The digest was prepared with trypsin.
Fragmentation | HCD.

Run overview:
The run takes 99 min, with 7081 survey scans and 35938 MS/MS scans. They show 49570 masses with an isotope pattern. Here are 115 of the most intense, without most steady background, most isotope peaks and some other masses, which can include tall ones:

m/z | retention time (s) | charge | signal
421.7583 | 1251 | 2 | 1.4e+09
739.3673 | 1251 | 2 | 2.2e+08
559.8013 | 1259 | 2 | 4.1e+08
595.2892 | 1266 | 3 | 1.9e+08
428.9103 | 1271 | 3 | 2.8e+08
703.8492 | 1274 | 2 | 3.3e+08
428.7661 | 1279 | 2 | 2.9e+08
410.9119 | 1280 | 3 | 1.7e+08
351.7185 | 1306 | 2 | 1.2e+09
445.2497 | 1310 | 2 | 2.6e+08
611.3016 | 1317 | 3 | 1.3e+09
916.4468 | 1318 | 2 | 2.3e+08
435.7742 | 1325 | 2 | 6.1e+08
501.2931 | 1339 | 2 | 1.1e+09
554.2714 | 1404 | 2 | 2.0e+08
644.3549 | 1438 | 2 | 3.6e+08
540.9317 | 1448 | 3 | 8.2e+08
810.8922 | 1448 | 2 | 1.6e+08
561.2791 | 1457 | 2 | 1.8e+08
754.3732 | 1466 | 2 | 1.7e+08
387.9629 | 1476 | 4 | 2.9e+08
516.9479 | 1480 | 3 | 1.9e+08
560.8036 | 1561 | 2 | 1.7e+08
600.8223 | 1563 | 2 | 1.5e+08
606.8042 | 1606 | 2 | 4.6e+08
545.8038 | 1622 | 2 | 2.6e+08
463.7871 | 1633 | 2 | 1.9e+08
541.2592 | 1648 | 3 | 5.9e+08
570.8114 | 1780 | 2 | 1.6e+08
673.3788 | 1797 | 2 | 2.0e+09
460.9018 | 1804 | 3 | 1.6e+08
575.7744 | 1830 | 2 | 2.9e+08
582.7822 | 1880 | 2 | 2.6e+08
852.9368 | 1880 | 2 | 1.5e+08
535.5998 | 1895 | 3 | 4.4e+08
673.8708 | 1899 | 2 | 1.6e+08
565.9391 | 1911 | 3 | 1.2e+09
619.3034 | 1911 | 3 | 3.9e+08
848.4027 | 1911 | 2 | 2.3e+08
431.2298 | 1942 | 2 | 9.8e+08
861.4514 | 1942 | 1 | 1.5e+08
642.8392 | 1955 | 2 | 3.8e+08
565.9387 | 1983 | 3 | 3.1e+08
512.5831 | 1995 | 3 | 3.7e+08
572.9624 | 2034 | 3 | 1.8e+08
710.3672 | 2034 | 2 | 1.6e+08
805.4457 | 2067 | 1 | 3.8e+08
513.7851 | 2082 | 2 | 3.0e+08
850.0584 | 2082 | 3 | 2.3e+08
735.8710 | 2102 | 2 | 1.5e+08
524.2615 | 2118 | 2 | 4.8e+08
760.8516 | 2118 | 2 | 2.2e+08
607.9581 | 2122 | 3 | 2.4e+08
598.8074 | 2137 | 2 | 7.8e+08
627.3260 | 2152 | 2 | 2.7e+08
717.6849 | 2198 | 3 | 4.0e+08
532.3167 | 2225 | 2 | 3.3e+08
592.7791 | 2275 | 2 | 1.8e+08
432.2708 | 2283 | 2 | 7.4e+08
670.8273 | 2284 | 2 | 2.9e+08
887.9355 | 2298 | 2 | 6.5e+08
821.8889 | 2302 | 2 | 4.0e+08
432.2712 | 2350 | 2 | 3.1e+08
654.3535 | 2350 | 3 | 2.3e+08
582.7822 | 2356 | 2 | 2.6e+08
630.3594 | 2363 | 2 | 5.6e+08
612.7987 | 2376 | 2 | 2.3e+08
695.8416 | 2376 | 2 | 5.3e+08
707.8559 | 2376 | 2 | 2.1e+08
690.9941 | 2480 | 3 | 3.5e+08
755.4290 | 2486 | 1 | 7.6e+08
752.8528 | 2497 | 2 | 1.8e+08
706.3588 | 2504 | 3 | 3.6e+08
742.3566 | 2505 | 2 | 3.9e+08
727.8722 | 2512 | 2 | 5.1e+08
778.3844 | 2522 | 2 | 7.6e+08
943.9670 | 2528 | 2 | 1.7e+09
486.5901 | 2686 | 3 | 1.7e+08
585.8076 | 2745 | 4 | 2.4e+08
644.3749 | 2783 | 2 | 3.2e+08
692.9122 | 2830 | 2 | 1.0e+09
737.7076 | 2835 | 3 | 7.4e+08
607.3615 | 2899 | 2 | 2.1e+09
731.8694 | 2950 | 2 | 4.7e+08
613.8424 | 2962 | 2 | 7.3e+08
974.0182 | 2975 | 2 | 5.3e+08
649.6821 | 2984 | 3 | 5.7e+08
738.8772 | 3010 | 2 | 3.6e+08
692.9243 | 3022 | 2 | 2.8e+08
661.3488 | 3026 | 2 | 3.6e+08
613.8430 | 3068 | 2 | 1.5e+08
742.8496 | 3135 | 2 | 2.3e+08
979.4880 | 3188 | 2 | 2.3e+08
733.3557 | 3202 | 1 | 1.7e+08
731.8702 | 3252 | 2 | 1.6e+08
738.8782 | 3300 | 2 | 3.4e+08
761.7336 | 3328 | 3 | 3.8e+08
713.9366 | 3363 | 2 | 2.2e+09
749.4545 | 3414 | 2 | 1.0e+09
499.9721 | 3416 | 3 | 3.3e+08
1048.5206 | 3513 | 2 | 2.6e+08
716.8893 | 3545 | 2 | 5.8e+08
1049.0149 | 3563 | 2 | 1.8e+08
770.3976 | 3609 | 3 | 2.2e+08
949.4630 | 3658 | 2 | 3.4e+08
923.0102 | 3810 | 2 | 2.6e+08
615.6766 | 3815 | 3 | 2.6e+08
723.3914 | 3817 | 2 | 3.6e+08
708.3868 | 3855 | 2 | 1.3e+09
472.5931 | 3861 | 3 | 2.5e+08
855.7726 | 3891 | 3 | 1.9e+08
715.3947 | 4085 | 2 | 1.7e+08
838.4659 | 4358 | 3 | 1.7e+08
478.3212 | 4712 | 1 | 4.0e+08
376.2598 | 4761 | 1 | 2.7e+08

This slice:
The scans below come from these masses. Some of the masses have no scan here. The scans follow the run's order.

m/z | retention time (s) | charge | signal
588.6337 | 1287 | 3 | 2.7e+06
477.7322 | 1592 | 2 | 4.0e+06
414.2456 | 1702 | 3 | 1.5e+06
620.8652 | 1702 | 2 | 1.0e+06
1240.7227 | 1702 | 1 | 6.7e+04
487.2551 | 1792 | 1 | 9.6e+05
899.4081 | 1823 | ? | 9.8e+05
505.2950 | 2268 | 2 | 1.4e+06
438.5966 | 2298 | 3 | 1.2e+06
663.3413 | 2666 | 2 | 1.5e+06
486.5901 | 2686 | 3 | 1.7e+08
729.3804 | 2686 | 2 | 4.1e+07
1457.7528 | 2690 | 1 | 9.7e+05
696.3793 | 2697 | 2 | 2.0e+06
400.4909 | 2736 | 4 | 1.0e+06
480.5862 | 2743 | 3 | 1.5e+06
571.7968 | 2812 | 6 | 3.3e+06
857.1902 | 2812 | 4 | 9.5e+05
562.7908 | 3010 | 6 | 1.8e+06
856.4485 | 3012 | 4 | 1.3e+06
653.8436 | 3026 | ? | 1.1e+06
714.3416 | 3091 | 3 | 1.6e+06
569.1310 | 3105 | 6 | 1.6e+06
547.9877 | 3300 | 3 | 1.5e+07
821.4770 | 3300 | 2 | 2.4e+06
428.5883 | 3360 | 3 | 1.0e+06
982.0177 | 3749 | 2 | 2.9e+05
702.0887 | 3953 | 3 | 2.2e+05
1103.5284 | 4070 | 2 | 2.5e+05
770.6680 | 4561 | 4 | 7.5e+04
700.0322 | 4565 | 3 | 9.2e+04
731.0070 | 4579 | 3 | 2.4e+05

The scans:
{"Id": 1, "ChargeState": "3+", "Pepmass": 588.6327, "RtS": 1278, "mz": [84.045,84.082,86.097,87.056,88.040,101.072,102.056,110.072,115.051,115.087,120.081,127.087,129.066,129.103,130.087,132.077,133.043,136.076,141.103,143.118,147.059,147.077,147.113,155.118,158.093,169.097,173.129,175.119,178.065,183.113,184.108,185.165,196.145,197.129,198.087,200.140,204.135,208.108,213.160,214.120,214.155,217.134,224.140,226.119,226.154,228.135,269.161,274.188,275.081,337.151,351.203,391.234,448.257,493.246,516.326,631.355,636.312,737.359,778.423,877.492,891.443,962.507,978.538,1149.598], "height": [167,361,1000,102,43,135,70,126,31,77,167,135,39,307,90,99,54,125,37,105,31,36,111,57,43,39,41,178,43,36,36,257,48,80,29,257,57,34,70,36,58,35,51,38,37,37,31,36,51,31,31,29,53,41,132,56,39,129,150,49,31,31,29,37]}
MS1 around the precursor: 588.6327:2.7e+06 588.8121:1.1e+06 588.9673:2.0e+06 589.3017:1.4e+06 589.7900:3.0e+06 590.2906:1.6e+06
Peptide: IVNC(+57.02)QGNTVFDNKVR
How sure: confident
Runners-up: none found
Peaks accounted for: imm(Q-NH3) 84.045, imm(K-NH3) 84.082, imm(L/I) 86.097, imm(N) 87.056, imm(D) 88.040, imm(Q) 101.072, imm(F) 120.081, imm(C(cam)) 133.043, y1-NH3 158.093, y1 175.119, a2 185.165, b2 213.160, y2 274.188, y4 516.326, y5 631.355, y6 778.423, y7 877.492, y8 978.538, y10 1149.598

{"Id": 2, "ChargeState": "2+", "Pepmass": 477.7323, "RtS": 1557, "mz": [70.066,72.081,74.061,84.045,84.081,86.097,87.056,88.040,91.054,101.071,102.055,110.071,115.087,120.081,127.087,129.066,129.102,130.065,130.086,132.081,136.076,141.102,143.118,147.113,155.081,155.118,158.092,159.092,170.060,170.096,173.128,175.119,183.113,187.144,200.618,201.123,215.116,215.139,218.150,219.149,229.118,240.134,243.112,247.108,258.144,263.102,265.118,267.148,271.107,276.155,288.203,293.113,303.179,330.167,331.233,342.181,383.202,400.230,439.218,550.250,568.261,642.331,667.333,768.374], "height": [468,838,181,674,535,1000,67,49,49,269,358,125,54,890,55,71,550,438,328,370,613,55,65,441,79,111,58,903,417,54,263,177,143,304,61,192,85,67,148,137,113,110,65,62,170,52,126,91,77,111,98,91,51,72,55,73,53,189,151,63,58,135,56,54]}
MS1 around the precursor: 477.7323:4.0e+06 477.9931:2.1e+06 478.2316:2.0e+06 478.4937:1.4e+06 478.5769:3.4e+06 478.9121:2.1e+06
Peptide: WTVEYEK
How sure: confident
Runners-up: none found
Peaks accounted for: imm(V) 72.081, imm(T) 74.061, imm(E-H2O) 84.045, imm(K-NH3) 84.081, imm(E) 102.055, y1-H2O 129.102, y1-NH3 130.086, imm(Y) 136.076, y1 147.113, imm(W) 159.092, y2-H2O 258.144, y2 276.155, int. TVE 330.167, y3 439.218, y4-H2O 550.250, y4 568.261, y5 667.333, y6 768.374

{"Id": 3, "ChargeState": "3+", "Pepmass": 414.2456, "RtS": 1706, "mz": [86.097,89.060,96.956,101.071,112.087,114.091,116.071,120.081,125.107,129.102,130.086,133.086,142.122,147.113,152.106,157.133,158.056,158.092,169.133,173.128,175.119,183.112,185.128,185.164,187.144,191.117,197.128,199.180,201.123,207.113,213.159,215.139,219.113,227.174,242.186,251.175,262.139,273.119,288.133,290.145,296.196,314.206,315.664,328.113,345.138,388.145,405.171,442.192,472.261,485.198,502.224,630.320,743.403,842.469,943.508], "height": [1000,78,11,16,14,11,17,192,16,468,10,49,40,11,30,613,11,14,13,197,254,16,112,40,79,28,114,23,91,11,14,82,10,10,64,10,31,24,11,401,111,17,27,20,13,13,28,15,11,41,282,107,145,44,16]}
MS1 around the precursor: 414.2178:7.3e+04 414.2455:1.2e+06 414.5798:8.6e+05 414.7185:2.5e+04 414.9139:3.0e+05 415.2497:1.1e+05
Peptide: AILTVLKPDDR
How sure: confident
Runners-up: none found
Peaks accounted for: imm(L/I) 86.097, imm(R-NH3) 112.087, a2 157.133, y1-NH3 158.092, int. TV-CO 173.128, y1 175.119, int. TV-H2O 183.112, b2 185.128, int. VL-CO 185.164, int. LT-CO 187.144, int. LT-H2O 197.128, int. IL-CO 199.180, int. TV 201.123, int. VL 213.159, int. LT 215.139, int. IL 227.174, int. LK 242.186, y2-NH3 273.119, y2 290.145, int. LTV-H2O 296.196, int. LTV 314.206, y5++ 315.664, int. PDD 328.113, y3-NH3 388.145, y3 405.171, y8++ 472.261, y4-NH3 485.198, y4 502.224, y5 630.320, y6 743.403, y7 842.469

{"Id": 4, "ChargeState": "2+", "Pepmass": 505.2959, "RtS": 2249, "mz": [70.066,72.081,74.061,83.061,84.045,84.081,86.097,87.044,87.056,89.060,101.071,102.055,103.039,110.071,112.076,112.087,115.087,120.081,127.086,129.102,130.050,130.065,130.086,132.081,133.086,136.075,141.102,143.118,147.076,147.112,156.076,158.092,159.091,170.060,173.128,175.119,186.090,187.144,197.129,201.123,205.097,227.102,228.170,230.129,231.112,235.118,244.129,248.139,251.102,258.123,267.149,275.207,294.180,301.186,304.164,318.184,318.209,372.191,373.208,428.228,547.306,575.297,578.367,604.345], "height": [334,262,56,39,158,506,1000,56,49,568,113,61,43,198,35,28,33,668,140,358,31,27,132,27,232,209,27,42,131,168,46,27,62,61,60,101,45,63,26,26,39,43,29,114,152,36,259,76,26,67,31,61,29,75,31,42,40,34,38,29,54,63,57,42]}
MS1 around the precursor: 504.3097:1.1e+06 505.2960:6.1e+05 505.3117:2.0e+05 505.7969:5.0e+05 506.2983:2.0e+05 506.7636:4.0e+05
Peptide: unknown

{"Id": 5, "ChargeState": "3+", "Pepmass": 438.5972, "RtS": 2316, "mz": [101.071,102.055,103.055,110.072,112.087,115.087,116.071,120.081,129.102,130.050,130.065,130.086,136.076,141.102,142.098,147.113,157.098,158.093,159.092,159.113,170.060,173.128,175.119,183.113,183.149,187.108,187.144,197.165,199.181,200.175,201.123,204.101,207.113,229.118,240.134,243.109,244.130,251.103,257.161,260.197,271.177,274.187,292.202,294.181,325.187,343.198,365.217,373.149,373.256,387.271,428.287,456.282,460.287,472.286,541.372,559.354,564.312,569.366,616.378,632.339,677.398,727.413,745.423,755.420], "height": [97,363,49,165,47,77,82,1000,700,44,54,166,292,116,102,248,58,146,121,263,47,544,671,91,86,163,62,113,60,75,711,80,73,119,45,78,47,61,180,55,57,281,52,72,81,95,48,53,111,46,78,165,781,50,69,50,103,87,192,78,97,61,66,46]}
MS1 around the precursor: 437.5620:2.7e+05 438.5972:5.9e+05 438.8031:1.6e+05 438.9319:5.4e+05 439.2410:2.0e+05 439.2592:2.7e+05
Peptide: KVDLLEGVSVVR
How sure: confident
Runners-up: none found
Peaks accounted for: imm(E) 102.055, imm(R-NH3) 112.087, y1-NH3 158.093, y1 175.119, a2 200.175, int. GVS 244.130, y2-NH3 257.161, y5-H2O++ 271.177, y2 274.187, b3-H2O 325.187, b3 343.198, y3 373.256, a4 428.287, b4 456.282, y4 460.287, a5 541.372, y5 559.354, b5 569.366, y6 616.378, y7-H2O 727.413, y7 745.423

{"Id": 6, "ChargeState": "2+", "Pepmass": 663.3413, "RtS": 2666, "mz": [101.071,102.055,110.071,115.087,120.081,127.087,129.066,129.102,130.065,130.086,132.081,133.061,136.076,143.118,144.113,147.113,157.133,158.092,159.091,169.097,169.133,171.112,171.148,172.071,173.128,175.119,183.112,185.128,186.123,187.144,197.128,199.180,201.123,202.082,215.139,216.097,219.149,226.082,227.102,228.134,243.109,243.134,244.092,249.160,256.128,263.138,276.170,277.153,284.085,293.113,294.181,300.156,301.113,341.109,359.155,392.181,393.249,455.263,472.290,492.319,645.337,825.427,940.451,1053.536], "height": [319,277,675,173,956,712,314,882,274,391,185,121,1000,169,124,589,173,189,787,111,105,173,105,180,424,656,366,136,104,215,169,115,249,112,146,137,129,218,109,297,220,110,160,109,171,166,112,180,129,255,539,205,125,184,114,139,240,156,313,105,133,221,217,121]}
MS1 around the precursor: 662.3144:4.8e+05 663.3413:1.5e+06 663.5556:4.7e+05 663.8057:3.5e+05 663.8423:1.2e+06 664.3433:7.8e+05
Peptide: AGNEGLEYVVFK
How sure: confident
Runners-up: none found
Peaks accounted for: a2 101.071, imm(E) 102.055, imm(F) 120.081, b2 129.066, y1-H2O 129.102, y1-NH3 130.086, imm(Y) 136.076, y1 147.113, b3-NH3 226.082, b3 243.109, y2-H2O 276.170, y2-NH3 277.153, y2 294.181, int. EGL 300.156, int. GNE 301.113, int. EYV 392.181, y3 393.249, y4 492.319

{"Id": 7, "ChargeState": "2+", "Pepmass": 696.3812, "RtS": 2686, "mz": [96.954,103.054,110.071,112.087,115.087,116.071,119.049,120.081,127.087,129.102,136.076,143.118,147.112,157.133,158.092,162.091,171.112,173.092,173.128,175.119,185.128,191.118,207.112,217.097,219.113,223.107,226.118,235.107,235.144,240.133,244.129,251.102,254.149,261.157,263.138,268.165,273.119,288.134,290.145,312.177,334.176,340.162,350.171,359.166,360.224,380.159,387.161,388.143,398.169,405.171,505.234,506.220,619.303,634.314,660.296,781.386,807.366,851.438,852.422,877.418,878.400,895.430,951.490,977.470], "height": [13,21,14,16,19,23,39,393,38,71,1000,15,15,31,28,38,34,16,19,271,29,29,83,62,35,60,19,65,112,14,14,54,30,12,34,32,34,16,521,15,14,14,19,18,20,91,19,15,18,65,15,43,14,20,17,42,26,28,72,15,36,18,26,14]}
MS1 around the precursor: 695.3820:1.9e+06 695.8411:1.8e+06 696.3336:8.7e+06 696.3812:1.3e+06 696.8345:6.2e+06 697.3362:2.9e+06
Peptide: IGTVFAALGSDGGVK
How sure: fairly confident
Runners-up: none found
Peaks accounted for: imm(F) 120.081, y1-H2O 129.102, a2 143.118, y1 147.112, b2 171.112, b3-H2O 254.149, y4 360.224, y7 619.303

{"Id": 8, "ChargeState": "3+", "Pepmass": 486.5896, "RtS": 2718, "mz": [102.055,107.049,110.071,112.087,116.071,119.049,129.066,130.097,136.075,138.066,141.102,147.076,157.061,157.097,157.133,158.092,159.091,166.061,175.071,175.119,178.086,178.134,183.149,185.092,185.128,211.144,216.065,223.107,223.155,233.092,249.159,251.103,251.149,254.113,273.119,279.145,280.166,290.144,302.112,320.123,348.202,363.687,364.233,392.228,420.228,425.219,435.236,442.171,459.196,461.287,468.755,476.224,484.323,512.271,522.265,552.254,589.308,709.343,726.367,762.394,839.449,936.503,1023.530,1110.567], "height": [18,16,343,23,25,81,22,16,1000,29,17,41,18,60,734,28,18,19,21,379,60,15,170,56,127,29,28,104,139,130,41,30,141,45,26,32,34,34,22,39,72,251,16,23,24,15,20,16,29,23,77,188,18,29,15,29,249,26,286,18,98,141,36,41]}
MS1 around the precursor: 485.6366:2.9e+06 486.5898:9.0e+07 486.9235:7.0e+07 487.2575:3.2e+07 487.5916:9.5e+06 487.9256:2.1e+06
Peptide: ALYSSPIHIWDR
How sure: confident
Runners-up: none found
Peaks accounted for: imm(H) 110.071, imm(R-NH3) 112.087, imm(Y) 136.075, int. SS-CO 147.076, int. SS-H2O 157.061, int. SP-CO 157.097, a2 157.133, y1-NH3 158.092, imm(W) 159.091, int. SS 175.071, y1 175.119, int. PI-CO 183.149, int. SP 185.092, b2 185.128, int. PI 211.144, int. YS-CO 223.107, int. IH-CO 223.155, int. YS-H2O 233.092, int. YS 251.103, int. IH 251.149, y2-NH3 273.119, y2 290.144, int. WD 302.112, int. PIH 348.202, y5++ 363.687, int. IHI 364.233, y6++ 420.228, int. SPIH 435.236, y3-NH3 459.196, int. PIHI 461.287, y7++ 468.755, y3 476.224, y8++ 512.271, int. HIWD 552.254, y4 589.308, y5-NH3 709.343, y5 726.367, int. PIHIWD 762.394, y6 839.449, y7 936.503, y8 1023.530, y9 1110.567

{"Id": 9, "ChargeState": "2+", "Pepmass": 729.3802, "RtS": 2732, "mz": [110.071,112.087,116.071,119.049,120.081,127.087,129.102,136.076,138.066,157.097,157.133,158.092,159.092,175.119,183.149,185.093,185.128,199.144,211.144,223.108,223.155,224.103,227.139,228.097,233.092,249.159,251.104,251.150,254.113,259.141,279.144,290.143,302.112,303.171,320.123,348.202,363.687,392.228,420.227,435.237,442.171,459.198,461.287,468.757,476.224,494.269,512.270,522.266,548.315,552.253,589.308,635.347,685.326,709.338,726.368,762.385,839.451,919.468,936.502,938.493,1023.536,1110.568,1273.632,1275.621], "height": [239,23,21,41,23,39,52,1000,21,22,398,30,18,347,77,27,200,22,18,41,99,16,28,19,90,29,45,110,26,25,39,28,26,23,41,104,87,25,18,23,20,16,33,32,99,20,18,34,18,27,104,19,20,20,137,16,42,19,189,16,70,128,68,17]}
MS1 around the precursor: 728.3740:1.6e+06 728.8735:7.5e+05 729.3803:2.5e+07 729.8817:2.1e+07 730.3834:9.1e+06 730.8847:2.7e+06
Same neutral mass as scan 8, at another charge and at about the same time. The peaks in common include scan 8's y5, y6, y6++, y7, y7++, y8, y8++ and y9.
Peptide: ALYSSPIHIWDR
How sure: confident
Runners-up: none found
Peaks accounted for: imm(H) 110.071, imm(R-NH3) 112.087, imm(Y) 136.076, int. SP-CO 157.097, a2 157.133, y1-NH3 158.092, imm(W) 159.092, y1 175.119, int. PI-CO 183.149, int. SP 185.093, b2 185.128, int. PI 211.144, int. YS-CO 223.108, int. IH-CO 223.155, int. YS-H2O 233.092, int. YS 251.104, int. IH 251.150, y2 290.143, int. WD 302.112, int. PIH 348.202, y6++ 420.227, int. SPIH 435.237, y3-NH3 459.198, int. PIHI 461.287, y7++ 468.757, y3 476.224, y8++ 512.270, int. HIWD 552.253, y4 589.308, y5-NH3 709.338, y5 726.368, y6 839.451, y7 936.502, y8 1023.536, y9 1110.568, y10 1273.632

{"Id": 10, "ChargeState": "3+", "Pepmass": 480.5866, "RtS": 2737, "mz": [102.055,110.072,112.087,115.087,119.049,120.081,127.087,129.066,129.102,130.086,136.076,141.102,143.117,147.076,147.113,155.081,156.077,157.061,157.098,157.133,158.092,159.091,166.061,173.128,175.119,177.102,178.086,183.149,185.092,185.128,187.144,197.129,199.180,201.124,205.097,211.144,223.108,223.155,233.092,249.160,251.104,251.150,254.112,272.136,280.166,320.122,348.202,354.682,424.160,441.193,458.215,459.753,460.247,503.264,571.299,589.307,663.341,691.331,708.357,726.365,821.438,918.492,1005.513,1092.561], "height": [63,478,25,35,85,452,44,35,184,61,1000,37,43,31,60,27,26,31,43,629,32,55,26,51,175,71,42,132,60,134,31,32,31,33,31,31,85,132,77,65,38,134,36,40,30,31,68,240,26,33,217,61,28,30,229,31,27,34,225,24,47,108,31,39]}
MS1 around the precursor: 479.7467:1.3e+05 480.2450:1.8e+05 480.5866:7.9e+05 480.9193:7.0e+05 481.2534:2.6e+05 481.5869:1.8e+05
Peptide: no peptide assigned

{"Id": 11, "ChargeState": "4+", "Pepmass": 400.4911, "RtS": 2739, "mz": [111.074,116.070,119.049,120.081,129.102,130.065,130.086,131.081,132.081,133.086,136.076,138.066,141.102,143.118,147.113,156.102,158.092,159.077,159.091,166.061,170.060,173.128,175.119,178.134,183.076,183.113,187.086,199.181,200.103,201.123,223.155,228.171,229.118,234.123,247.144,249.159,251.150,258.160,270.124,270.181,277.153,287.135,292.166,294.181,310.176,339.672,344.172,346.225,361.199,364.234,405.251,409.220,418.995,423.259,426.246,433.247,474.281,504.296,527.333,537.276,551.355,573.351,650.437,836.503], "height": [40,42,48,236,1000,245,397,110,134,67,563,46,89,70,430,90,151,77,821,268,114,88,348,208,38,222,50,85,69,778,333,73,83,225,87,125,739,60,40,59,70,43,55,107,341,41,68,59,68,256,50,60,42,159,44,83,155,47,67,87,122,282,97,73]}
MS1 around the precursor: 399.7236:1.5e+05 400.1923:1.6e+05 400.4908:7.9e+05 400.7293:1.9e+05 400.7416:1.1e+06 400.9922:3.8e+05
Peptide: LLHLSAQWVKLYK
How sure: fairly confident
Runners-up: none found
Peaks accounted for: y1-H2O 129.102, y1-NH3 130.086, imm(Y) 136.076, y1 147.113, imm(W) 159.091, a2 199.181, int. SAQ 287.135, y2-H2O 292.166, y2 310.176, b3-H2O 346.225, b3 364.234, y3-H2O 405.251, int. HLSA 409.220, y3 423.259, int. WVKL 527.333, y4 551.355, y6 836.503

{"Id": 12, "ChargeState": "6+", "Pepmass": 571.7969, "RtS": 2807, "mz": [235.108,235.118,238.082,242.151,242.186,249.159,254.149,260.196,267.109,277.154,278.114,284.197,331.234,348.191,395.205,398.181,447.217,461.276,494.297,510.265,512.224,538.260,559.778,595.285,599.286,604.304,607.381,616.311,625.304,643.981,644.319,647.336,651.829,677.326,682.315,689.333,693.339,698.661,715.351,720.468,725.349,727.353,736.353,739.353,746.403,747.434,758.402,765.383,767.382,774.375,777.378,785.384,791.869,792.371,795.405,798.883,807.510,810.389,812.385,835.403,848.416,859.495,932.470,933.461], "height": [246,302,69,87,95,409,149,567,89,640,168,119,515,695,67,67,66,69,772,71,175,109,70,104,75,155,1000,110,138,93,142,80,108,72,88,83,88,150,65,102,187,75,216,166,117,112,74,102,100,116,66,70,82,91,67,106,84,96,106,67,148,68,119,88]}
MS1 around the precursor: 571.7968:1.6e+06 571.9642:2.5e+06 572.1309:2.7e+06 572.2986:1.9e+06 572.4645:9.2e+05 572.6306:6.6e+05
Peptide: LSAEHGSLHK(+57.02)NAM(+15.99)FVPHYNLNANSIIYALK
How sure: tentative
Runners-up: LSAEHGSLH(+57.02)KNAM(+15.99)FVPHYNLNANSIIYALK, doubtful
Same sequence; the site is what is uncertain.
Fragments explained for the first candidate: int. YA 235.108, int. PH 235.118, y2-H2O 242.186, int. IY-CO 249.159, b3-H2O 254.149, y2 260.196, int. EH 267.109, int. IY 277.154, int. YN 278.114, y3 331.234, int. IYA 348.191, int. HGSL 395.205, int. PHY 398.181, y8++ 461.276, y4 494.297, a5 510.265, int. PHYN 512.224, b5 538.260, b6 595.285, y5 607.381, b11++ 616.311, b17+++ 643.981, b17+++ iso1 644.319, b12++ 651.829, b7 682.315, y6 720.468, b13++ 725.349, b19+++ 736.353, int. PHYNLN 739.353, b8-H2O 777.378, b8 795.405, b14++ 798.883, y7 807.510, b15++ 848.416, b9 932.470

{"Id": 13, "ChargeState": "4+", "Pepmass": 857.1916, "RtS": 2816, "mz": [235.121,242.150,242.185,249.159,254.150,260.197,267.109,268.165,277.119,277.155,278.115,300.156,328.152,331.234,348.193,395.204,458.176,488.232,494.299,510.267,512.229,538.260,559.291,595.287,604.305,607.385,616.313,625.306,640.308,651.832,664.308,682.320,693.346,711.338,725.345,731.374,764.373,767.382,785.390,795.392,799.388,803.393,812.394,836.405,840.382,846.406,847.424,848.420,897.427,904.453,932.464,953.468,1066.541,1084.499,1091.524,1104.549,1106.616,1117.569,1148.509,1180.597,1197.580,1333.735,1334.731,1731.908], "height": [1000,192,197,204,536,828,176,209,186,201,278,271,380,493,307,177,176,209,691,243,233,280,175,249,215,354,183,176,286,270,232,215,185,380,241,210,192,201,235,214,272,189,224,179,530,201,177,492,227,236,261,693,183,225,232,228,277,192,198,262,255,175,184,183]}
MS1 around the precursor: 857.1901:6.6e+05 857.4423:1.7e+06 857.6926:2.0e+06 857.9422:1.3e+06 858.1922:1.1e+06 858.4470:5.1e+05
Peptide: LSAEHGSLHK(+57.02)NAM(+15.99)FVPHYNLNANSIIYALK
How sure: leaning
Runners-up: LSAEHGSLH(+57.02)KNAM(+15.99)FVPHYNLNANSIIYALK, doubtful
Same sequence; the site is what is uncertain.
Fragments explained for the first candidate: y2-H2O 242.185, b3-H2O 254.150, y2 260.197, y3 331.234, int. IYA 348.193, int. HGSL 395.204, y4 494.299, a5 510.267, int. PHYN 512.229, b5 538.260, b10++ 559.291, b6 595.287, y5 607.385, b11++ 616.313, int. PHYNL 625.306, b12++ 651.832, b7-H2O 664.308, b7 682.320, b13++ 725.345, b8 795.392, b15++ 848.420, b9 932.464, y10 1106.616, b10 1117.569, y12 1333.735, y12 iso1 1334.731

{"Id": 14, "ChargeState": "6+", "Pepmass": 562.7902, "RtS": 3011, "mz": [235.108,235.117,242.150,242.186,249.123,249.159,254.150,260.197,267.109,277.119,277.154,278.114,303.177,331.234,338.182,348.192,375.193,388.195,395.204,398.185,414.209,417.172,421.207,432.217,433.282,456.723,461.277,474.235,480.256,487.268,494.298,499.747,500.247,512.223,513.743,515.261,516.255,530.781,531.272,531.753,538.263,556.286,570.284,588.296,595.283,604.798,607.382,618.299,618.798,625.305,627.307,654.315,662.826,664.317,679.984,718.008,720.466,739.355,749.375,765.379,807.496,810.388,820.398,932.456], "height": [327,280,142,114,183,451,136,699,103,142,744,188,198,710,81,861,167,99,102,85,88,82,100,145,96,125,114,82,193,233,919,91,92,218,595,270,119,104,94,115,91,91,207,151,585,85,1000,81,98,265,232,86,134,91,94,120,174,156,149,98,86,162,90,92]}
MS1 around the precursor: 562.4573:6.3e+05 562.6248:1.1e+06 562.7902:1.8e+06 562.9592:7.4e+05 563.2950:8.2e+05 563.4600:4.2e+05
Peptide: LSAEHGSLHKN(+0.98)AM(+15.99)FVPHYNLNANSIIYALK via the M+2 peak
How sure: fairly confident
Runners-up: none found
Peaks accounted for: y2-H2O 242.186, b3-H2O 254.150, y2 260.197, y3 331.234, int. SLH 338.182, int. IYA 348.192, int. HGSL 395.204, int. PHY 398.185, y8++ 461.277, y4 494.298, int. PHYN 512.223, b10++ 530.781, b5 538.263, b11++ 588.296, b6 595.283, y5 607.382, b17+++ 625.305, y6 720.466, int. PHYNLN 739.355, y7 807.496, b15++ 820.398, b9 932.456

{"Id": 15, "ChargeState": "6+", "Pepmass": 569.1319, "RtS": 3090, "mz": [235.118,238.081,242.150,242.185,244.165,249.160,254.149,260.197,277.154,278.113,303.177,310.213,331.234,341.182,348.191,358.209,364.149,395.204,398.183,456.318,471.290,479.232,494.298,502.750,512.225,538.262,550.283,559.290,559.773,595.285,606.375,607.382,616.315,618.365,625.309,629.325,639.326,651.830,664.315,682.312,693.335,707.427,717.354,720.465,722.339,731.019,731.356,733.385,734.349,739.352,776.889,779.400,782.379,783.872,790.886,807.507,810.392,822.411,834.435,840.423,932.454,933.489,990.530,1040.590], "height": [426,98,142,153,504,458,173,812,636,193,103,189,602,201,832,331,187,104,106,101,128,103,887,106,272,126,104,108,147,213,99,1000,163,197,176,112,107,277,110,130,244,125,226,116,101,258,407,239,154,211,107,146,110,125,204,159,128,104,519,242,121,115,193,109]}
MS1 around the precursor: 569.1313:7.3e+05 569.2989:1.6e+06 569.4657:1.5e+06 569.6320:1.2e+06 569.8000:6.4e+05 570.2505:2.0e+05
Peptide: LSAEHGSLHK(+57.02)NAMFVPHYNLNANSIIYALK
How sure: leaning
Runners-up: LSAEHGSLH(+57.02)KNAMFVPHYNLNANSIIYALK, doubtful
Same sequence; the site is what is uncertain.
Fragments explained for the first candidate: int. PH 235.118, y2-H2O 242.185, a3 244.165, int. IY-CO 249.160, b3-H2O 254.149, y2 260.197, int. IY 277.154, int. YN 278.113, y3 331.234, int. IYA 348.191, int. HGSL 395.204, int. PHY 398.183, y4 494.298, int. PHYN 512.225, b5 538.262, b10-H2O++ 550.283, b10++ 559.290, b6 595.285, y5 607.382, b11++ 616.315, int. PHYNL 625.309, b12++ 651.830, b7-H2O 664.315, b7 682.312, b13++ 717.354, y6 720.465, b19+++ 731.019, b19+++ iso1 731.356, int. PHYNLN 739.352, b14-NH3++ 782.379, b14++ 790.886, y7 807.507, b15++ 840.423, b9 932.454

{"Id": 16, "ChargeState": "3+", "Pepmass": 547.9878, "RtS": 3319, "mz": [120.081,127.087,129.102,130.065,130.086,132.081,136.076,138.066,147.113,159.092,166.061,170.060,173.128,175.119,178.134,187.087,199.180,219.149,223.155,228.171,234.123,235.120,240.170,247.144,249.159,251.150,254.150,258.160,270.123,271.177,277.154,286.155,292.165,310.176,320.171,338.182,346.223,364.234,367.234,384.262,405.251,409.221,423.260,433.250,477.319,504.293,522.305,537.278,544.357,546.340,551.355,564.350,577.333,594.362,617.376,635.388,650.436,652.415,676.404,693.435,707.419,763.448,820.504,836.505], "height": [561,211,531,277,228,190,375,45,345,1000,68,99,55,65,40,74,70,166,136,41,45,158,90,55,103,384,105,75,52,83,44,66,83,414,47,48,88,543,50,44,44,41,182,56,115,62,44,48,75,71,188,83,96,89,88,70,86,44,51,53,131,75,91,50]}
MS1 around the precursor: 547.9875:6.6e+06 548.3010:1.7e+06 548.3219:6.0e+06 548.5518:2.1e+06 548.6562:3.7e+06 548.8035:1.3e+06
Against scan 11, the neutral mass is about 43.01 Da heavier. Shared peaks include that scan's b3, y1, y2 and y3. Shifted by that mass: scan 11's y4 to 594.362.
Peptide: LLHLSAQWVK(+43.01)LYK
How sure: fairly confident
Runners-up: none found
Peaks accounted for: y1-H2O 129.102, y1-NH3 130.086, imm(Y) 136.076, y1 147.113, imm(W) 159.092, a2 199.180, int. LH-CO 223.155, int. LY-CO 249.159, int. LH 251.150, int. WV-CO 258.160, int. VK(+43.01) 271.177, int. LY 277.154, int. WV 286.155, y2-H2O 292.165, y2 310.176, int. HLS-H2O 320.171, int. HLS 338.182, b3-H2O 346.223, b3 364.234, int. VK(+43.01)L 384.262, y3-H2O 405.251, int. HLSA 409.221, y3 423.260, b4 477.319, b5-H2O 546.340, b5 564.350, y4-NH3 577.333, y4 594.362, b6-H2O 617.376, b6 635.388, y5-NH3 676.404, y5 693.435, b7 763.448

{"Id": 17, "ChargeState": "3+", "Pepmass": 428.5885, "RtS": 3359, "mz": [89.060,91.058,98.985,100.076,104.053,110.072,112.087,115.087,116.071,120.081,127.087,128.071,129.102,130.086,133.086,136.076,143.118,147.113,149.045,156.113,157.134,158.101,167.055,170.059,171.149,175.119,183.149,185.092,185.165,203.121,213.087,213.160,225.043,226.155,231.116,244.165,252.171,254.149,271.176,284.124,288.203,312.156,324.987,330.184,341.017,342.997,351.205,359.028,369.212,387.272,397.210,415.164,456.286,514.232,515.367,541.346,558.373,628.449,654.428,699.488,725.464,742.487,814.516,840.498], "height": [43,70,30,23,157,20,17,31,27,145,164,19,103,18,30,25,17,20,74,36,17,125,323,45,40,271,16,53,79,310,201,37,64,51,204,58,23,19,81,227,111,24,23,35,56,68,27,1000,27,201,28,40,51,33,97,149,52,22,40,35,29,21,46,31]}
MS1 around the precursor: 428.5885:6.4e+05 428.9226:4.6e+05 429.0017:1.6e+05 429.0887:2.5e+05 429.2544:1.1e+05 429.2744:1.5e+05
Peptide: no confident match

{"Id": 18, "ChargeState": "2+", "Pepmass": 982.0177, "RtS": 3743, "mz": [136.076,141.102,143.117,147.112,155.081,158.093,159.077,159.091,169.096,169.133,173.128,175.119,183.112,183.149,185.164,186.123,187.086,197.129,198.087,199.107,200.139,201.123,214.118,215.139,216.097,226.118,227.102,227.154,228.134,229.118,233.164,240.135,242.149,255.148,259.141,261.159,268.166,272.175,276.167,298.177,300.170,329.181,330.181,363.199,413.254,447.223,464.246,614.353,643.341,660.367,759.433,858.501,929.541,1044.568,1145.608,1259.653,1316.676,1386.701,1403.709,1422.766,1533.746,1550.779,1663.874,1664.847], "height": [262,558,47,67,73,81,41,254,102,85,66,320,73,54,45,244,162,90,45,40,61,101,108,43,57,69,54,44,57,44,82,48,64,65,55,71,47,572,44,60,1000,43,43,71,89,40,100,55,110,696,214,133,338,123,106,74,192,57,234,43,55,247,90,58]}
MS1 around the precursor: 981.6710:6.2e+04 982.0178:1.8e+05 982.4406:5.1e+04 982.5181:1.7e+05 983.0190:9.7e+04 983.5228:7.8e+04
Peptide: IWIFSGNTDAVVPVTSTR
How sure: confident
Runners-up: none found
Peaks accounted for: y1-NH3 158.093, imm(W) 159.091, int. VP-CO 169.133, int. VT-CO 173.128, y1 175.119, int. VT-H2O 183.112, int. VP 197.129, int. NT-H2O 198.087, int. VT 201.123, int. NT 216.097, int. IF-CO 233.164, y2-NH3 259.141, int. IF 261.159, a2 272.175, y2 276.167, int. PVT 298.177, b2 300.170, y3 363.199, b3 413.254, y4-NH3 447.223, y4 464.246, y6-NH3 643.341, y6 660.367, y7 759.433, y8 858.501, y9 929.541, y10 1044.568, y11 1145.608, y12 1259.653, y13 1316.676, y14-NH3 1386.701, y14 1403.709, y15-NH3 1533.746, y15 1550.779, y16 1663.874

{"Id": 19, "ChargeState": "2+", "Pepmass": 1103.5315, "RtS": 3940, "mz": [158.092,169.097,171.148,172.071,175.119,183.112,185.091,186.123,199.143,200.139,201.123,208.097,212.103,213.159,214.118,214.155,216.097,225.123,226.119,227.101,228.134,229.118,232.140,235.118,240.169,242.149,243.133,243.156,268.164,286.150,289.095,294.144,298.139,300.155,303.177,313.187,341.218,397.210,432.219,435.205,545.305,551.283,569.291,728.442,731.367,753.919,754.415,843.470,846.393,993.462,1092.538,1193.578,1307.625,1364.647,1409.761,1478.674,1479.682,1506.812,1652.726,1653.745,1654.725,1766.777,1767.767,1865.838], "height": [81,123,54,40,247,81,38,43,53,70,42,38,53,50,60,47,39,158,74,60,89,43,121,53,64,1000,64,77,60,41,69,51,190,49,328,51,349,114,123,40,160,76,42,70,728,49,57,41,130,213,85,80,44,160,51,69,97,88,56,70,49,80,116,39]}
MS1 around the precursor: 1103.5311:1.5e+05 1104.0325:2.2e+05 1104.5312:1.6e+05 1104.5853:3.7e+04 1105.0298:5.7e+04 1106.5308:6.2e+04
Peptide: no peptide assigned

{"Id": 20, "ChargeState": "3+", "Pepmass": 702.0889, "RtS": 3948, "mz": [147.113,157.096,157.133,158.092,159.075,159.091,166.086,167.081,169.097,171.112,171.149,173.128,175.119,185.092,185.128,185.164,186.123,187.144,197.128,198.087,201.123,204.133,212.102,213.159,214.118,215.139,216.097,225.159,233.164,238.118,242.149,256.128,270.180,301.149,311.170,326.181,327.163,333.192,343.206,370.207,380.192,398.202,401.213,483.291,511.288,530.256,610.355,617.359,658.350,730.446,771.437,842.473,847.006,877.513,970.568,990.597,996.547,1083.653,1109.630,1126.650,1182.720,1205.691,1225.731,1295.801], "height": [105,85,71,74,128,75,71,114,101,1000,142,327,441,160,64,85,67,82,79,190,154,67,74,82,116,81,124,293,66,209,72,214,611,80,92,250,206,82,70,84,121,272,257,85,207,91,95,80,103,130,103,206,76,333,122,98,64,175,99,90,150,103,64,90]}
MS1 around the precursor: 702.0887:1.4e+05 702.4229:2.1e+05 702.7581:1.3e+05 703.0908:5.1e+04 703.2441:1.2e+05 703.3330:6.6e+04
Peptide: unidentified

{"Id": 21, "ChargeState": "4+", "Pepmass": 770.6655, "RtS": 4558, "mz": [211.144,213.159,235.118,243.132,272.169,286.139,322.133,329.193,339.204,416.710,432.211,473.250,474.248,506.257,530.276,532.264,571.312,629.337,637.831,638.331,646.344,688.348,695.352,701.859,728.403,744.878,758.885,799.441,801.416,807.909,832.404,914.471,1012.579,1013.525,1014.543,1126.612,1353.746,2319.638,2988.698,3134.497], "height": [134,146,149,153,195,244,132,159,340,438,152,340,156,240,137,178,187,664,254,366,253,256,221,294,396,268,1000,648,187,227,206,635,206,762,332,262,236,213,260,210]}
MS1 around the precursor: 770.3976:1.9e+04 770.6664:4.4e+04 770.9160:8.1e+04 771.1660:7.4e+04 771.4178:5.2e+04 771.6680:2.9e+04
Peptide: HAMEIIHLLTDQNPIQVIVDAVVNSGPR
How sure: confident
Runners-up: none found
Peaks accounted for: int. PI 211.144, int. VI 213.159, int. EI 243.132, y2 272.169, int. VDA 286.139, b3-H2O 322.133, y3 329.193, int. PIQ 339.204, b7++ 416.710, b8++ 473.250, b13+++ 506.257, b10-H2O++ 571.312, y6 629.337, b11++ 637.831, b11++ iso1 638.331, b6 695.352, b12++ 701.859, y7 728.403, b13++ 758.885, y8 799.441, b7 832.404, y9 914.471, y10 1013.525, y11 1126.612, y13 1353.746

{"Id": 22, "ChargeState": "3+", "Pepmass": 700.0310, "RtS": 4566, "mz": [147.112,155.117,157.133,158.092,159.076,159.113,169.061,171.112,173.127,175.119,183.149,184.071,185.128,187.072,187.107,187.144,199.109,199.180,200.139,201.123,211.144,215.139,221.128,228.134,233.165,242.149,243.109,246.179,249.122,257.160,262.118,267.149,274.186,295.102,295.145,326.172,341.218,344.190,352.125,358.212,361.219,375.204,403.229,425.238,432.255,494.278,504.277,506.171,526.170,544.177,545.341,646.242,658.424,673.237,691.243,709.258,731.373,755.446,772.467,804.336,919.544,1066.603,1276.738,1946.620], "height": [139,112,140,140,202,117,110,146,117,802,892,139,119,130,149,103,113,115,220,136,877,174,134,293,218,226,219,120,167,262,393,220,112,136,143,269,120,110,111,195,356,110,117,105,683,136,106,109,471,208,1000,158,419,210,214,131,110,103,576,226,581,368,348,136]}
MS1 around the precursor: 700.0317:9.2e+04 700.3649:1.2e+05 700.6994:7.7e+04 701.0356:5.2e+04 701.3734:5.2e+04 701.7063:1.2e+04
Peptide: EGGC(+57.02)GTFIPLFFNLIASVR
How sure: confident
Runners-up: none found
Peaks accounted for: int. IA-CO 157.133, y1-NH3 158.092, a2 159.076, int. SV-CO 159.113, b2-H2O 169.061, y1 175.119, int. IP-CO 183.149, int. IA 185.128, b2 187.072, int. SV 187.107, int. NL-CO 200.139, int. IP 211.144, int. TF-CO 221.128, int. NL 228.134, int. TF 249.122, y2-NH3 257.160, int. FN 262.118, int. FF-CO 267.149, y2 274.186, int. FF 295.145, int. NLI 341.218, y3-NH3 344.190, int. FIP 358.212, y3 361.219, int. FNL 375.204, y4 432.255, b6-H2O 544.177, y5 545.341, y6 658.424, b7-H2O 691.243, b7 709.258, y7-NH3 755.446, y7 772.467, b8-H2O 804.336, y8 919.544, y9 1066.603, y11 1276.738

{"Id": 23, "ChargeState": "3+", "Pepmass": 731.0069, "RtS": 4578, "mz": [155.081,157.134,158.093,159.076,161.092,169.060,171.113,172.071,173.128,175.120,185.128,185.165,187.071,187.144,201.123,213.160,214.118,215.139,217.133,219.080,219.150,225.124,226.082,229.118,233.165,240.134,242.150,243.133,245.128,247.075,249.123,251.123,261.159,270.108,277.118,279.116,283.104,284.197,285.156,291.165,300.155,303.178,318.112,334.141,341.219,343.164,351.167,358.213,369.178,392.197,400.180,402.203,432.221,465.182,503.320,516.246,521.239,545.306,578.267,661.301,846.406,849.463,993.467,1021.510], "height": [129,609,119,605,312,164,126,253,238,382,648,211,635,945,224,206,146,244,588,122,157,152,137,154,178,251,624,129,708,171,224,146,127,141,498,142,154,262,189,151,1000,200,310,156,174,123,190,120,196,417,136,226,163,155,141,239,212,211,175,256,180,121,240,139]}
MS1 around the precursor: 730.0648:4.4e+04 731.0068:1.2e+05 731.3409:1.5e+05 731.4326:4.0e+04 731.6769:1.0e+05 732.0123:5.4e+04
Peptide: IADMFPFFEGTVFENGIDAA
How sure: tentative
Runners-up: none found
Peaks accounted for: a2 157.134, y2 161.092, b2 185.128, b3 300.155, b5 578.267

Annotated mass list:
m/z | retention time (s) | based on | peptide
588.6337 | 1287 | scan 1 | IVNC(+57.02)QGNTVFDNKVR
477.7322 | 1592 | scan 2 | WTVEYEK
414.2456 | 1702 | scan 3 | AILTVLKPDDR
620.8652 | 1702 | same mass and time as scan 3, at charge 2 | AILTVLKPDDR
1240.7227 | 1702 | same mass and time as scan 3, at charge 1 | AILTVLKPDDR
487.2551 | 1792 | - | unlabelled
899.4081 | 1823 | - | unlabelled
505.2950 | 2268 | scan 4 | unlabelled
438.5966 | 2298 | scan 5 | KVDLLEGVSVVR
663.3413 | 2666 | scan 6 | AGNEGLEYVVFK
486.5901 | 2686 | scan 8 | ALYSSPIHIWDR
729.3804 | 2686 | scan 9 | ALYSSPIHIWDR
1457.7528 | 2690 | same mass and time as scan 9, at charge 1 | ALYSSPIHIWDR
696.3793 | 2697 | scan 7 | IGTVFAALGSDGGVK
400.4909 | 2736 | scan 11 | LLHLSAQWVKLYK
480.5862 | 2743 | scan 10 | unlabelled
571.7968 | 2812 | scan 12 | LSAEHGSLHK(+57.02)NAM(+15.99)FVPHYNLNANSIIYALK (uncertain)
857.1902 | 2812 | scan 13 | LSAEHGSLHK(+57.02)NAM(+15.99)FVPHYNLNANSIIYALK (site uncertain)
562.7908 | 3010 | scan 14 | LSAEHGSLHKN(+0.98)AM(+15.99)FVPHYNLNANSIIYALK via the M+2 peak
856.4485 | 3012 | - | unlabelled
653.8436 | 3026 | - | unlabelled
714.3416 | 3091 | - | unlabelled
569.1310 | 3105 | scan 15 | LSAEHGSLHK(+57.02)NAMFVPHYNLNANSIIYALK (uncertain)
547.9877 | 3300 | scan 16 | LLHLSAQWVK(+43.01)LYK
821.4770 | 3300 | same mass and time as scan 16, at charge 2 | LLHLSAQWVK(+43.01)LYK
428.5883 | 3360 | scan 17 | unlabelled
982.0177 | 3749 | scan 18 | IWIFSGNTDAVVPVTSTR
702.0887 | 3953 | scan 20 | unlabelled
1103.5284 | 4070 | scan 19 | unlabelled
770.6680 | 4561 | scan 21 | HAMEIIHLLTDQNPIQVIVDAVVNSGPR
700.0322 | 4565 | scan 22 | EGGC(+57.02)GTFIPLFFNLIASVR
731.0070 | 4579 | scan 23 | IADMFPFFEGTVFENGIDAA (only a guess)